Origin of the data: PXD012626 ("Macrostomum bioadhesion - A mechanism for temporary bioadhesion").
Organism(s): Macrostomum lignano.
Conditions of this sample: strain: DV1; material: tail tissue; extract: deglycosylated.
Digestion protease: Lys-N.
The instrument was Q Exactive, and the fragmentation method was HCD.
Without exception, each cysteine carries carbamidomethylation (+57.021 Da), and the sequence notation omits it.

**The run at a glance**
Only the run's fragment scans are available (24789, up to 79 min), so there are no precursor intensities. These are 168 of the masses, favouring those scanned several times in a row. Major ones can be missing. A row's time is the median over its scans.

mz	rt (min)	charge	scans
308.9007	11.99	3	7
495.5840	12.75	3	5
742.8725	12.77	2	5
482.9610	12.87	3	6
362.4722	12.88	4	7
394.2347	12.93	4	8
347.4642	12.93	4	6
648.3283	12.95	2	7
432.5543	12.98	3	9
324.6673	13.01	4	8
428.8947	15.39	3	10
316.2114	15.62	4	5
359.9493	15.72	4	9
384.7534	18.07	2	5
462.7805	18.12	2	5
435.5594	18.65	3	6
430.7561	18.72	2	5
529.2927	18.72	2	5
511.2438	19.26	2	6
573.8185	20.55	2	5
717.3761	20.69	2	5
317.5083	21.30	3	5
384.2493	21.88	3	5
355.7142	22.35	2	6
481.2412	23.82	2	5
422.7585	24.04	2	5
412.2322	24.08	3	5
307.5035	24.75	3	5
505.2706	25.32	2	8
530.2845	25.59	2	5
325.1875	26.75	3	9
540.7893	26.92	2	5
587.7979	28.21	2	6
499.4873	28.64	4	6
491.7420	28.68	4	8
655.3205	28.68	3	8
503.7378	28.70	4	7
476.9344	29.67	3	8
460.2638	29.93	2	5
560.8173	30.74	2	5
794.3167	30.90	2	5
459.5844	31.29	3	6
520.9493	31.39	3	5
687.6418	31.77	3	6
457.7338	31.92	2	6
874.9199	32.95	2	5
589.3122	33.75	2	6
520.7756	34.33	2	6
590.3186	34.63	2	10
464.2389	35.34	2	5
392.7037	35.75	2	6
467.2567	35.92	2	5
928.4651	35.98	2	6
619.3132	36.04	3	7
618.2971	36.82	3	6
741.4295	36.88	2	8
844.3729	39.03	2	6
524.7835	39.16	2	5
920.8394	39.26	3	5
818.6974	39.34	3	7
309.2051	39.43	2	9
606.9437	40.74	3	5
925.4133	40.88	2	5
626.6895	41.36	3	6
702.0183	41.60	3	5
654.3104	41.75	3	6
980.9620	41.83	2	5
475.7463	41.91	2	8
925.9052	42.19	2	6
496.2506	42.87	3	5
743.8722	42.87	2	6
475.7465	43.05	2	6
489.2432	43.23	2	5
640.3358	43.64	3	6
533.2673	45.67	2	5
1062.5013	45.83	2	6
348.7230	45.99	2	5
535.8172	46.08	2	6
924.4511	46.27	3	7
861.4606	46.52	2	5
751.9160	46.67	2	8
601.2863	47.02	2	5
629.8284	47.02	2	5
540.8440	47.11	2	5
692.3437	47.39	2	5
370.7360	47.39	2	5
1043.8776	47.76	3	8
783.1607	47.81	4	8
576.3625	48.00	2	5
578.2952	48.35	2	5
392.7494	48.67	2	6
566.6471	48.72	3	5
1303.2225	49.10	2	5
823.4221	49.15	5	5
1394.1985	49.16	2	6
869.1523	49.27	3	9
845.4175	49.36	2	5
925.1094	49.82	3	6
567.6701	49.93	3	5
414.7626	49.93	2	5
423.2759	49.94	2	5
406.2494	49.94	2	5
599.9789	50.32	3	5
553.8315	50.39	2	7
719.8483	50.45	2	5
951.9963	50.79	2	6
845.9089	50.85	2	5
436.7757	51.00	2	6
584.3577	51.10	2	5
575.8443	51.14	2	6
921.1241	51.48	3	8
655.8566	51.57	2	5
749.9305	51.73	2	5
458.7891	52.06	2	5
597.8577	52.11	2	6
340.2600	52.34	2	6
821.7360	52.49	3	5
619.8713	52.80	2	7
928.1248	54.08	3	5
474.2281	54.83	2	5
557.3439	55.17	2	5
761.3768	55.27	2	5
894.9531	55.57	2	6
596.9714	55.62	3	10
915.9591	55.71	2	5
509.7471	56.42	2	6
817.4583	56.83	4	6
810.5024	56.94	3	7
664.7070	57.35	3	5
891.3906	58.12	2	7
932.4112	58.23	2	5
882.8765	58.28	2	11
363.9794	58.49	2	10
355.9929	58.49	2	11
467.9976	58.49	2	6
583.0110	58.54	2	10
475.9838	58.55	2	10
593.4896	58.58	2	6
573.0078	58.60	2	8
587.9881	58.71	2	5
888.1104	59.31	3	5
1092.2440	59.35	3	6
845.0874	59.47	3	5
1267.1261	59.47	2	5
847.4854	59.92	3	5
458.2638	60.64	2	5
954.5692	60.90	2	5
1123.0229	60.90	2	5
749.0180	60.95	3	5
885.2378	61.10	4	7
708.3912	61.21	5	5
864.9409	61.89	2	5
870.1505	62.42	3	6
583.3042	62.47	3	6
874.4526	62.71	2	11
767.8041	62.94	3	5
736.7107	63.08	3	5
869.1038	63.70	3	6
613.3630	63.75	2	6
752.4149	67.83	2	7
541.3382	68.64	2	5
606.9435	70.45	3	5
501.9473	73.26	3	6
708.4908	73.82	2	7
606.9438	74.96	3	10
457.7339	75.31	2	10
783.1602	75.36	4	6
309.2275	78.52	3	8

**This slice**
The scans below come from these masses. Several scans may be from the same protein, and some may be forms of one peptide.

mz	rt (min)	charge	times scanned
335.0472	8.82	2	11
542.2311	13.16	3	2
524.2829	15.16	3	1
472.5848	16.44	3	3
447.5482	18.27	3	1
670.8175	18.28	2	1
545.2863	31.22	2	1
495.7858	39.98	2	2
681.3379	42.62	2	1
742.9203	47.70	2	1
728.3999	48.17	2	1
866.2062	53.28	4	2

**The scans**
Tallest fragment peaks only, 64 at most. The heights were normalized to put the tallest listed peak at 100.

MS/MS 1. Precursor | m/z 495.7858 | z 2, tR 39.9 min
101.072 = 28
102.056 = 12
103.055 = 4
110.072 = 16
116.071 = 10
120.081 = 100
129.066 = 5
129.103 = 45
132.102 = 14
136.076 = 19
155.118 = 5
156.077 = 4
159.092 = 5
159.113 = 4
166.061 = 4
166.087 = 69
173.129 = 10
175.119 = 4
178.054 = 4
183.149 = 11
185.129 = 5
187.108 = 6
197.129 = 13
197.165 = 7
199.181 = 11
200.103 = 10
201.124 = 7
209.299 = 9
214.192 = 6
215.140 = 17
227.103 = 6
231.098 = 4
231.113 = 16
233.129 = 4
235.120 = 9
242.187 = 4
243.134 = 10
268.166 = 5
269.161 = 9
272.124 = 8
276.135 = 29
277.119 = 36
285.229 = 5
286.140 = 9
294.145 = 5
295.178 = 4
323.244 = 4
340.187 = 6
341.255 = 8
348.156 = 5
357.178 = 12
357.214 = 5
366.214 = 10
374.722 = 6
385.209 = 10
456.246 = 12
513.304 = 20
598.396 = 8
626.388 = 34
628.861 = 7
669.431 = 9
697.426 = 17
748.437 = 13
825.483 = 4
Possible identities:
1. KIVGDLAQF - secure, 99%
Ion assignments: 166.087 is y1, 294.145 is y2, 242.187 is b2, 341.255 is b3, 513.304 is b5, 626.388 is b6, 697.426 is b7, 825.483 is b8, 276.135 is y2-H2O, 277.119 is y2-NH3, 348.156 is y3-NH3, 323.244 is b3-H2O, 214.192 is a2, 598.396 is a6, 669.431 is a7, 272.124 is int(VGD), 286.140 is int(GDL), 357.178 is int(GDLA), 385.209 is int(IVGD), 101.072 is immonium Q, 120.081 is immonium F

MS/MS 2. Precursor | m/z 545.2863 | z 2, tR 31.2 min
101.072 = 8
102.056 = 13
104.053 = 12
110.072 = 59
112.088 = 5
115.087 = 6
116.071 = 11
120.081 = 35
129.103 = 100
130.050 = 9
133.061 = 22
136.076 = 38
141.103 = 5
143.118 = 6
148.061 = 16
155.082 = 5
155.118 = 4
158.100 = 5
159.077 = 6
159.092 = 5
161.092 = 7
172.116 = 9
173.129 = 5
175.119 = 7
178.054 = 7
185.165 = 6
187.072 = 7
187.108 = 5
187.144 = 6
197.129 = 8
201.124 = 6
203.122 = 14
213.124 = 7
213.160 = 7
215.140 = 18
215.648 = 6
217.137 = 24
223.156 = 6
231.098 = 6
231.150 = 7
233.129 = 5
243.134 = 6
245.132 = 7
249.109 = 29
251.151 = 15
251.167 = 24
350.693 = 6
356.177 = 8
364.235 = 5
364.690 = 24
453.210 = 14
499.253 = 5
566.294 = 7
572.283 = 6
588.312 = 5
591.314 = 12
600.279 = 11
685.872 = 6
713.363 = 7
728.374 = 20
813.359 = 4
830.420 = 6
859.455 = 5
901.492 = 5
Possible identities:
1. KFSDLHITE - probable, 95%
Ion assignments: 148.061 is y1, 249.109 is y2, 499.253 is y4, 591.314 is b5, 728.374 is b6, 364.690 is b6²⁺, 130.050 is y1-H2O, 231.098 is y2-H2O, 356.177 is b6-NH3²⁺, 364.235 is int(LHI), 453.210 is int(SDLH), 102.056 is immonium E, 110.072 is immonium H, 120.081 is immonium F

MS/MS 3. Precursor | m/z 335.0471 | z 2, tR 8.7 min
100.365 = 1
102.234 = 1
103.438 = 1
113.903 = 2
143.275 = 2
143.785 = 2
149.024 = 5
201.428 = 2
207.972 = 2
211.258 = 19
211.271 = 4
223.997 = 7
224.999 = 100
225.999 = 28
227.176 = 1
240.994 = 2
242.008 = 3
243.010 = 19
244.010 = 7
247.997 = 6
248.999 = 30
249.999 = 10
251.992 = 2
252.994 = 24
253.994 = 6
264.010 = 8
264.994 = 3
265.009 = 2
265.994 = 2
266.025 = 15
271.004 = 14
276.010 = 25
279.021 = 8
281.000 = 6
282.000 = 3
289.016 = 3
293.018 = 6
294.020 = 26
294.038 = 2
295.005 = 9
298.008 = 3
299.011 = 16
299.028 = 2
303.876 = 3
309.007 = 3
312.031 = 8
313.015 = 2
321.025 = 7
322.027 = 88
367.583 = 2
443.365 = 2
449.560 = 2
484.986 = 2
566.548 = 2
Possible identities: unidentified

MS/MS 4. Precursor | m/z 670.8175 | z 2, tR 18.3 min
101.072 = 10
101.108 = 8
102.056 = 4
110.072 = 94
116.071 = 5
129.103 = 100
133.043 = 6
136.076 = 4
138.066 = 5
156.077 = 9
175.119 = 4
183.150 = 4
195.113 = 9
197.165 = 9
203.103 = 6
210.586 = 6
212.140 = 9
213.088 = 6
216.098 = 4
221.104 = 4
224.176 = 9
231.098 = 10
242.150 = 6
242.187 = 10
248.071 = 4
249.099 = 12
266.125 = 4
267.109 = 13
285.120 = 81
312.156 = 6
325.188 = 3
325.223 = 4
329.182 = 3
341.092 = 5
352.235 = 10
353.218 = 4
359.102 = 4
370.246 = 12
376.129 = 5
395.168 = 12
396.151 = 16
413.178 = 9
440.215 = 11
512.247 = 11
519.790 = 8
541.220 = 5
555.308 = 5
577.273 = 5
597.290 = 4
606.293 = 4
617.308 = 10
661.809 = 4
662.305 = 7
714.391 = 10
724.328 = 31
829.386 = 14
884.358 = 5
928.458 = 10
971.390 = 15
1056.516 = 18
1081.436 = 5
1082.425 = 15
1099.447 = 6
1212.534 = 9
Possible identities:
1. KLQSCPDVQHE - secure, 99%
Ion assignments: 285.120 is y2, 413.178 is y3, 512.247 is y4, 724.328 is y6, 884.358 is y7, 971.390 is y8, 1099.447 is y9, 1212.534 is y10, 242.187 is b2, 370.246 is b3, 617.308 is b5, 829.386 is b7, 928.458 is b8, 1056.516 is b9, 597.290 is b10²⁺, 267.109 is y2-H2O, 395.168 is y3-H2O, 396.151 is y3-NH3, 1081.436 is y9-H2O, 1082.425 is y9-NH3, 541.220 is y9-H2O²⁺, 224.176 is b2-H2O, 352.235 is b3-H2O, 353.218 is b3-NH3, 101.108 is a1, 661.809 is p-H2O²⁺, 662.305 is p-NH3²⁺, 213.088 is int(PD), 216.098 is int(QS), 242.150 is int(LQ), 248.071 is int(SC), 266.125 is int(QH), 312.156 is int(PDV), 329.182 is int(LQS), 376.129 is int(QSC), 440.215 is int(PDVQ), 577.273 is int(PDVQH), 101.072 is immonium Q, 102.056 is immonium E, 110.072 is immonium H, 133.043 is immonium C(cam)

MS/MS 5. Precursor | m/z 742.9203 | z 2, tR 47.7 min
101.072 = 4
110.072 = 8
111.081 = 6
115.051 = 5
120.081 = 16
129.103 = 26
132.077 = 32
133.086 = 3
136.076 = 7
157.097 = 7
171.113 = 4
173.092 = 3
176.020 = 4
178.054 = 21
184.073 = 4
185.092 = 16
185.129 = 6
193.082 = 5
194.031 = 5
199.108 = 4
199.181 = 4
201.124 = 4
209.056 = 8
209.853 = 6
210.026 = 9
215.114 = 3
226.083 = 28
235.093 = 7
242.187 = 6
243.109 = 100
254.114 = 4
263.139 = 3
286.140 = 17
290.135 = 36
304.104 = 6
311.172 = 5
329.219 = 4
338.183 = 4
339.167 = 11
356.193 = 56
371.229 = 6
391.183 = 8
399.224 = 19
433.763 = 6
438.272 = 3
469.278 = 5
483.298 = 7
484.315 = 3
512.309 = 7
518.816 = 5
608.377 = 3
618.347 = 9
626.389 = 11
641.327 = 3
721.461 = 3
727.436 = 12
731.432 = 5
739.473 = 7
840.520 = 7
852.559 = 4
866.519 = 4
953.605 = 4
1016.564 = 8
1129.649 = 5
Possible identities:
1. NQLLGDIIKVTPSS - probable, 95%
Ion assignments: 193.082 is y2, 290.135 is y3, 391.183 is y4, 618.347 is y6, 731.432 is y7, 1016.564 is y10, 1129.649 is y11, 243.109 is b2, 356.193 is b3, 469.278 is b4, 641.327 is b6, 226.083 is b2-NH3, 338.183 is b3-H2O, 339.167 is b3-NH3, 215.114 is a2, 157.097 is int(PS-CO), 171.113 is int(LG), 185.092 is int(PS), 199.108 is int(TP), 201.124 is int(VT), 242.187 is int(IK), 286.140 is int(LGD), 329.219 is int(KVT), 399.224 is int(LLGD), 101.072 is immonium Q

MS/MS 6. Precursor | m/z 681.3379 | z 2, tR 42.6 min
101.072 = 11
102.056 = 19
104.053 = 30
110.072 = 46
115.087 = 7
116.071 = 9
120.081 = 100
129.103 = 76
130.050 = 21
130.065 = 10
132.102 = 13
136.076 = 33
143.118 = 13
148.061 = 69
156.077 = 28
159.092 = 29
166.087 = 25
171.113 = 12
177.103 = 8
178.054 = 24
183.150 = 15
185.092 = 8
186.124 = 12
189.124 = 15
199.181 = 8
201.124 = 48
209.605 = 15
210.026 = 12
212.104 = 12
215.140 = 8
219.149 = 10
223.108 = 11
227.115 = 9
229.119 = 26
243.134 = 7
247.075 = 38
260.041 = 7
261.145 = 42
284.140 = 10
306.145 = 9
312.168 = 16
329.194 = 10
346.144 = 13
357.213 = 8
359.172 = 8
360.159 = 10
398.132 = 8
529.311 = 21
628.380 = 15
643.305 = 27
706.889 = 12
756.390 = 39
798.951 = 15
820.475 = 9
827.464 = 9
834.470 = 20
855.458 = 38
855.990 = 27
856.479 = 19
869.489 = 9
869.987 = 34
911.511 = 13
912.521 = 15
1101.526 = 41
Possible identities:
1. KVEGNDLVMDLE - secure, 99%
Ion assignments: 148.061 is y1, 261.145 is y2, 357.213 is b3, 643.305 is b6, 756.390 is b7, 855.458 is b8, 1101.526 is b10, 130.050 is y1-H2O, 243.134 is y2-H2O, 827.464 is a8, 346.144 is int(VMD), 360.159 is int(MDL), 102.056 is immonium E, 104.053 is immonium M

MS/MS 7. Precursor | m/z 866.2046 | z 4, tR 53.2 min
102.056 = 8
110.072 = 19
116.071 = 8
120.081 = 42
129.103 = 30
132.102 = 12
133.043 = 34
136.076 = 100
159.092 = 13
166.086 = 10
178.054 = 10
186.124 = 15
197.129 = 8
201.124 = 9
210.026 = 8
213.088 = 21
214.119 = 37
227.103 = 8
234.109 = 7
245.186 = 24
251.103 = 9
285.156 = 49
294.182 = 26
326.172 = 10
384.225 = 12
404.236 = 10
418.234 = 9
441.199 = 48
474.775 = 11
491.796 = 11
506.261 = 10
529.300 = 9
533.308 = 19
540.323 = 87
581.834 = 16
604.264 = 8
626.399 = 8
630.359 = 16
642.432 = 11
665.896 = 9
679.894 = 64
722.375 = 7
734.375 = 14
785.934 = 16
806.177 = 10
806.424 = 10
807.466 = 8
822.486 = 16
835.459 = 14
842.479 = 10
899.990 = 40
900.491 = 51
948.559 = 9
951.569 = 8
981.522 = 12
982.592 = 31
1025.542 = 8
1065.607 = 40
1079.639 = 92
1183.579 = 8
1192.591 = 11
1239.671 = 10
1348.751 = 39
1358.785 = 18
Possible identities:
1. KDIRIPEVNPPVPDIDYSSSCPPGWRQILL - secure, 99%
Ion assignments: 132.102 is y1, 245.186 is y2, 642.432 is y5, 982.592 is y8, 491.796 is y8²⁺, 1079.639 is y9, 540.323 is y9²⁺, 1239.671 is y10, 626.399 is b5, 951.569 is b8, 1065.607 is b9, 533.308 is b9²⁺, 581.834 is b10²⁺, 630.359 is b11²⁺, 1358.785 is b12, 679.894 is b12²⁺, 785.934 is b14²⁺, 842.479 is b15²⁺, 899.990 is b16²⁺, 981.522 is b17²⁺, 227.103 is b2-NH3, 418.234 is b7-NH3²⁺, 1183.579 is b21-NH3²⁺, 186.124 is int(VN-CO), 197.129 is int(PV), 213.088 is int(PD), 214.119 is int(VN), 251.103 is int(YS), 294.182 is int(PPV), 326.172 is int(PEV), 441.199 is int(PDID), 506.261 is int(PPVPD), 604.264 is int(PDIDY), 722.375 is int(PPGWRQ), 102.056 is immonium E, 133.043 is immonium C(cam), 136.076 is immonium Y, 159.092 is immonium W, 900.491 is b16²⁺ M+1

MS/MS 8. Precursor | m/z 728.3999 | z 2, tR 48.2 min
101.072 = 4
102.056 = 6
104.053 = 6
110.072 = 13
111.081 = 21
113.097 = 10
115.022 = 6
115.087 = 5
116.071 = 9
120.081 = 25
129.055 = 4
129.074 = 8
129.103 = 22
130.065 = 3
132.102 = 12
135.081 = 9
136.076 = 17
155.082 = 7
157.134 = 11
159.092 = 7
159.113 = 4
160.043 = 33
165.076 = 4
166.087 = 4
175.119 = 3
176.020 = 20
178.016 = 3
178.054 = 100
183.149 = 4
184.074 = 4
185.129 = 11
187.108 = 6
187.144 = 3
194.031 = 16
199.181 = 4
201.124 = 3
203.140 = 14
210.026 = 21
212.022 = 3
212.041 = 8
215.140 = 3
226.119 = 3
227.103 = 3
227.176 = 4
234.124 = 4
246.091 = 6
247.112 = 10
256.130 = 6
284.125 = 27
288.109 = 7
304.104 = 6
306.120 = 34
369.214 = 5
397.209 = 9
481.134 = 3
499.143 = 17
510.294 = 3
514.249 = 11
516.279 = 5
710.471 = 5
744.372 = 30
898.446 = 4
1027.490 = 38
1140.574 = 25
Possible identities:
1. KGSVGSPMPGEILAI - secure, 99%
Ion assignments: 132.102 is y1, 203.140 is y2, 516.279 is b6, 744.372 is b8, 898.446 is b10, 1027.490 is b11, 514.249 is b11²⁺, 1140.574 is b12, 185.129 is y2-H2O, 256.130 is b3-NH3, 284.125 is int(PGE), 397.209 is int(PGEI), 510.294 is int(PGEIL), 102.056 is immonium E, 104.053 is immonium M

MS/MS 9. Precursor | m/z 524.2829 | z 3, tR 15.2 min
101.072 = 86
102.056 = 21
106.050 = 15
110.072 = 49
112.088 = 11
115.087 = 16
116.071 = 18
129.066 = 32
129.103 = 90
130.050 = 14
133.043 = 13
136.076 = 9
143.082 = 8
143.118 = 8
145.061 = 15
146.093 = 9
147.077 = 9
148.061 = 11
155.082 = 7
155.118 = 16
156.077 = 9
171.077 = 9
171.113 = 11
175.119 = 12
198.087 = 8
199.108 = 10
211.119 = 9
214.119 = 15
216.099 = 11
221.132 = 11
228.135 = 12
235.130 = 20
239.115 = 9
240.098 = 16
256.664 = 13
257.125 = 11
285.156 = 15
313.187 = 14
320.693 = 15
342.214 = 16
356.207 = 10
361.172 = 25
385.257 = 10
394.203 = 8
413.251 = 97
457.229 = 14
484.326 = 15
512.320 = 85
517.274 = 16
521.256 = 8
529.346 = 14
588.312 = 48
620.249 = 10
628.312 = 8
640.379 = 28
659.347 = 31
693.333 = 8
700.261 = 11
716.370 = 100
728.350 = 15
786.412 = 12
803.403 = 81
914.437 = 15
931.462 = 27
Possible identities:
1. KAAAAVQQSGAARPTGS - secure, 99%
Ion assignments: 106.050 is y1, 361.172 is y4, 517.274 is y5, 588.312 is y6, 659.347 is y7, 716.370 is y8, 803.403 is y9, 931.462 is y10, 342.214 is b4, 413.251 is b5, 512.320 is b6, 256.664 is b6²⁺, 640.379 is b7, 320.693 is b7²⁺, 145.061 is y2-H2O, 914.437 is y10-NH3, 457.229 is y10-H2O²⁺, 521.256 is y11-H2O²⁺, 385.257 is a5, 484.326 is a6, 115.087 is int(AA-CO), 129.066 is int(GA), 143.082 is int(AA), 143.118 is int(AV-CO), 171.113 is int(AV), 198.087 is int(QS-H2O), 199.108 is int(PT), 214.119 is int(AAA), 216.099 is int(QS), 228.135 is int(VQ), 257.125 is int(QQ), 285.156 is int(AAAA), 313.187 is int(AAAV), 356.207 is int(GAAR), 101.072 is immonium Q, 112.088 is immonium R-NH3

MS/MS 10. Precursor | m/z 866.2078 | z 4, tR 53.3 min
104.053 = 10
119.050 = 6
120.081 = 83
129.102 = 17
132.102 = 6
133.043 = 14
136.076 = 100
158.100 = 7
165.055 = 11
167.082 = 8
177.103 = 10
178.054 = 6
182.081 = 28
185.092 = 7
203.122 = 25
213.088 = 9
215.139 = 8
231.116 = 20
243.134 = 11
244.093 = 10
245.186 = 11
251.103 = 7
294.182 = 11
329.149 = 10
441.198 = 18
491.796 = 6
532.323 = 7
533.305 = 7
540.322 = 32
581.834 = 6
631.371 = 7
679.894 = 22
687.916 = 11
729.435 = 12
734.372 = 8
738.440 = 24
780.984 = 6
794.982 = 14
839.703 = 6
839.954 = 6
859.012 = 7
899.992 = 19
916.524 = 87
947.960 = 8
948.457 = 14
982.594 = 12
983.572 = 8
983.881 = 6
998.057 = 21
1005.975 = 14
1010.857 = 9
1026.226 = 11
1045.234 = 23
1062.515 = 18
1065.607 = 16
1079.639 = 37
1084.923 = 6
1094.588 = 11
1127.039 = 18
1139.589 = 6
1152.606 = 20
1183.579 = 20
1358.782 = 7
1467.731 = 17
Same precursor as scan 7 and at about the same time. The peaks in common include scan 7's b12²⁺, b16²⁺, y1, y2, y8, y8²⁺, y9 and y9²⁺.
Possible identities:
1. KDIRIPEVNPPVPDIDYSSSCPPGWRQILL - probable, 90%
Ion assignments: 132.102 is y1, 245.186 is y2, 982.594 is y8, 491.796 is y8²⁺, 1079.639 is y9, 540.322 is y9²⁺, 1065.607 is b9, 533.305 is b9²⁺, 581.834 is b10²⁺, 1358.782 is b12, 679.894 is b12²⁺, 899.992 is b16²⁺, 1183.579 is b21-NH3²⁺, 294.182 is int(PPV), 441.198 is int(PDID), 133.043 is immonium C(cam), 136.076 is immonium Y

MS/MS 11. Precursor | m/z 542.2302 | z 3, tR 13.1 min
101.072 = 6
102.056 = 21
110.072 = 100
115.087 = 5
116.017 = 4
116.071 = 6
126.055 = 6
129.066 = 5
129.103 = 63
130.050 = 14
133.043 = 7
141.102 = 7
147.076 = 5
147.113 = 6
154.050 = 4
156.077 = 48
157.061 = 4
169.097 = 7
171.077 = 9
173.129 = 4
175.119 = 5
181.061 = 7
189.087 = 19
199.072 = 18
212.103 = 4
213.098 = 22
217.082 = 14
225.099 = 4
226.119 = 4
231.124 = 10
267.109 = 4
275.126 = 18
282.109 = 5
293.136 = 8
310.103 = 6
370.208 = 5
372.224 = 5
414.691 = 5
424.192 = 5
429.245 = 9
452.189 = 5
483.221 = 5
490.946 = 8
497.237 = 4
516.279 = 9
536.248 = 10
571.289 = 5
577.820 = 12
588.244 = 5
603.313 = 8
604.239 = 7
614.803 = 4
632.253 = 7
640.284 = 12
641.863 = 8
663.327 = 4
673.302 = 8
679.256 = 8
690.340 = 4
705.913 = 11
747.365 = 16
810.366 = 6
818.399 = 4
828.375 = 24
Possible identities:
1. [Acetyl]-SSEANEHPVSHDHH - secure, 99%
Ion assignments: 156.077 is y1, 293.136 is y2, 632.253 is y5, 828.375 is y7, 414.691 is y7²⁺, 483.221 is y8²⁺, 640.284 is y11²⁺, 130.050 is b1, 217.082 is b2, 275.126 is y2-H2O, 810.366 is y7-H2O, 199.072 is b2-H2O, 102.056 is a1, 189.087 is a2, 225.099 is int(SH), 267.109 is int(EH), 452.189 is int(ANEH), 536.248 is int(PVSHD), 673.302 is int(PVSHDH), 110.072 is immonium H

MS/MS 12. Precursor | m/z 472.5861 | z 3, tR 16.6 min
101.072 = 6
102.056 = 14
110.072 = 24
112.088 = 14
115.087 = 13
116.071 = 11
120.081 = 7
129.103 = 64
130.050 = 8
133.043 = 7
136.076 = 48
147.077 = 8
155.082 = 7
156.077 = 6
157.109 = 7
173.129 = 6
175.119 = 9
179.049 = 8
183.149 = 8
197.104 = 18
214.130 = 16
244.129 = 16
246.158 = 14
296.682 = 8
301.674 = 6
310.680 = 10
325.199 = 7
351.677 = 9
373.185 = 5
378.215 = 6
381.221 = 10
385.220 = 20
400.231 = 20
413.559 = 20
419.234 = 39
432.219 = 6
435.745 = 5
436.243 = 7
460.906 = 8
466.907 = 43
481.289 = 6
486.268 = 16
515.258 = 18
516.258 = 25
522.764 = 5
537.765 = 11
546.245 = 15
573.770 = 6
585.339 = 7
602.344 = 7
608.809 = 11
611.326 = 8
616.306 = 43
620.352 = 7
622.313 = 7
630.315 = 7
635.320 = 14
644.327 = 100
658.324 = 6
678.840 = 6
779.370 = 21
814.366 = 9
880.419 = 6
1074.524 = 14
Possible identities:
1. KGRPPTYTDRPGA - secure, 99%
Ion assignments: 147.077 is y2, 244.129 is y3, 400.231 is y4, 515.258 is y5, 616.306 is y6, 779.370 is y7, 880.419 is y8, 1074.524 is y10, 537.765 is y10²⁺, 644.327 is y12²⁺, 635.320 is y12-H2O²⁺, 325.199 is b3-NH3, 620.352 is b6-NH3, 310.680 is b6-NH3²⁺, 466.907 is p-NH3³⁺, 155.082 is int(PG), 214.130 is int(GR), 373.185 is int(TDR), 112.088 is immonium R-NH3, 136.076 is immonium Y

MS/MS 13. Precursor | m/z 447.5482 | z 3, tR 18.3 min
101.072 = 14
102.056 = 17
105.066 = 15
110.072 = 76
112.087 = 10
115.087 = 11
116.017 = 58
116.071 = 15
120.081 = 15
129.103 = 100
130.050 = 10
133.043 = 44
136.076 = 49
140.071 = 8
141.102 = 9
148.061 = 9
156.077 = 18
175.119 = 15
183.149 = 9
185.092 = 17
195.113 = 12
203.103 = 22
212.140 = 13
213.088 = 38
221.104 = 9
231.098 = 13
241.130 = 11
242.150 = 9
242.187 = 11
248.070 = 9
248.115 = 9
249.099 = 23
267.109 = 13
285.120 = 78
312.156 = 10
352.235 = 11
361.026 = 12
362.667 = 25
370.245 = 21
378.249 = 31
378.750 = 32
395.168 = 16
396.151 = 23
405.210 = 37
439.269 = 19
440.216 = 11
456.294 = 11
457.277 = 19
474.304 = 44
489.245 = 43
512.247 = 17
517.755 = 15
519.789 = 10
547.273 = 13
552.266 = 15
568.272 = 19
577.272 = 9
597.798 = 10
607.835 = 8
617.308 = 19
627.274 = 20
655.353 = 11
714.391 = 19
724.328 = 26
The same neutral mass as scan 4, at another charge and at about the same time. Recurring here: that scan's b2, b3, b5, y2, y4 and y6.
Possible identities:
1. KLQSCPDVQHE - secure, 99%
Ion assignments: 148.061 is y1, 285.120 is y2, 512.247 is y4, 627.274 is y5, 724.328 is y6, 362.667 is y6²⁺, 242.187 is b2, 370.245 is b3, 457.277 is b4, 617.308 is b5, 130.050 is y1-H2O, 267.109 is y2-H2O, 395.168 is y3-H2O, 396.151 is y3-NH3, 248.115 is y4-NH3²⁺, 352.235 is b3-H2O, 439.269 is b4-H2O, 312.156 is int(PDV), 440.216 is int(PDVQ), 577.272 is int(PDVQH), 101.072 is immonium Q, 102.056 is immonium E, 110.072 is immonium H, 133.043 is immonium C(cam)

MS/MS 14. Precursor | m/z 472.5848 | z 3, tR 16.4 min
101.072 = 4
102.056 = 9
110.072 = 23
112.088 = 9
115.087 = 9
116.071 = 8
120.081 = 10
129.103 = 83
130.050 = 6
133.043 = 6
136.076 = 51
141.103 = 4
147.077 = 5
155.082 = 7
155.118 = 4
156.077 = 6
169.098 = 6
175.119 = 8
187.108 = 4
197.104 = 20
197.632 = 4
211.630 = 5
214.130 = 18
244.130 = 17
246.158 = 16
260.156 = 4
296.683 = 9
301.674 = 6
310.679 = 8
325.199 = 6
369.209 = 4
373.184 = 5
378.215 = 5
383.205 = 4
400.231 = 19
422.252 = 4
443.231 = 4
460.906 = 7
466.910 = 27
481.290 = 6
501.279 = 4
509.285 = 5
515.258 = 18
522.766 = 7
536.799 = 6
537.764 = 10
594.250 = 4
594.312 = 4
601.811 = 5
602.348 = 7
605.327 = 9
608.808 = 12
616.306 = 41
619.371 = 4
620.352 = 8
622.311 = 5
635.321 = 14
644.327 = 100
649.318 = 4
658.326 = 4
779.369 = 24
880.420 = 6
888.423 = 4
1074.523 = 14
Same precursor as scan 12 and at about the same time. Shared peaks include scan 12's y4, y5, y6, y7, y8, y10, y10²⁺ and y12²⁺.
Possible identities:
1. KGRPPTYTDRPGA - secure, 99%
Ion assignments: 147.077 is y2, 244.130 is y3, 400.231 is y4, 515.258 is y5, 616.306 is y6, 779.369 is y7, 880.420 is y8, 1074.523 is y10, 537.764 is y10²⁺, 644.327 is y12²⁺, 383.205 is y4-NH3, 635.321 is y12-H2O²⁺, 169.098 is b2-NH3, 325.199 is b3-NH3, 422.252 is b4-NH3, 211.630 is b4-NH3²⁺, 260.156 is b5-NH3²⁺, 619.371 is b6-H2O, 620.352 is b6-NH3, 310.679 is b6-NH3²⁺, 466.910 is p-NH3³⁺, 155.082 is int(PG), 214.130 is int(GR), 373.184 is int(TDR), 112.088 is immonium R-NH3, 136.076 is immonium Y

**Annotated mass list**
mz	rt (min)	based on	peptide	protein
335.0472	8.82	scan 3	unlabelled	-
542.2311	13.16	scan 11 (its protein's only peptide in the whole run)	[Acetyl]-SSEANEHPVSHDHH	GB1/RHD3-type G domain-containing protein (A0A267FL92) (rests on one peptide)
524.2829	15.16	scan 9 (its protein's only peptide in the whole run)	KAAAAVQQSGAARPTGS	Mitochondrial import inner membrane translocase subunit (A0A267FYI7) (rests on one peptide)
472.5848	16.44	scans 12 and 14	KGRPPTYTDRPGA	Pyruvate carboxylase (A0A1I8GUR2)
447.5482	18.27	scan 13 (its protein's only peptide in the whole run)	KLQSCPDVQHE	Protein lin-7 homolog (A0A267GC45) (rests on one peptide)
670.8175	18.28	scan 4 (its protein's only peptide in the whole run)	KLQSCPDVQHE	Protein lin-7 homolog (A0A267GC45) (rests on one peptide)
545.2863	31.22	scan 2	KFSDLHITE	Pyruvate carboxylase (A0A1I8GUR2)
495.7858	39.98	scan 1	KIVGDLAQF	Pyruvate carboxylase (A0A1I8GUR2)
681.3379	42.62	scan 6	KVEGNDLVMDLE	Pyruvate carboxylase (A0A1I8GUR2)
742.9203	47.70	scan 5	NQLLGDIIKVTPSS	Pyruvate carboxylase (A0A1I8GUR2)
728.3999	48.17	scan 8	KGSVGSPMPGEILAI	Pyruvate carboxylase (A0A1I8GUR2)
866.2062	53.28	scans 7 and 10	KDIRIPEVNPPVPDIDYSSSCPPGWRQILL	Pyruvate carboxylase (A0A1I8GUR2)

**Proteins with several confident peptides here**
- Scans 1, 2, 5, 6, 7, 8, 10, 12 and 14: 7 peptides of Pyruvate carboxylase (A0A1I8GUR2). These scans cover residues 529-558, 906-928, 977-989, 1006-1014, 1119-1133 and 1177-1188 of its 1188 residues.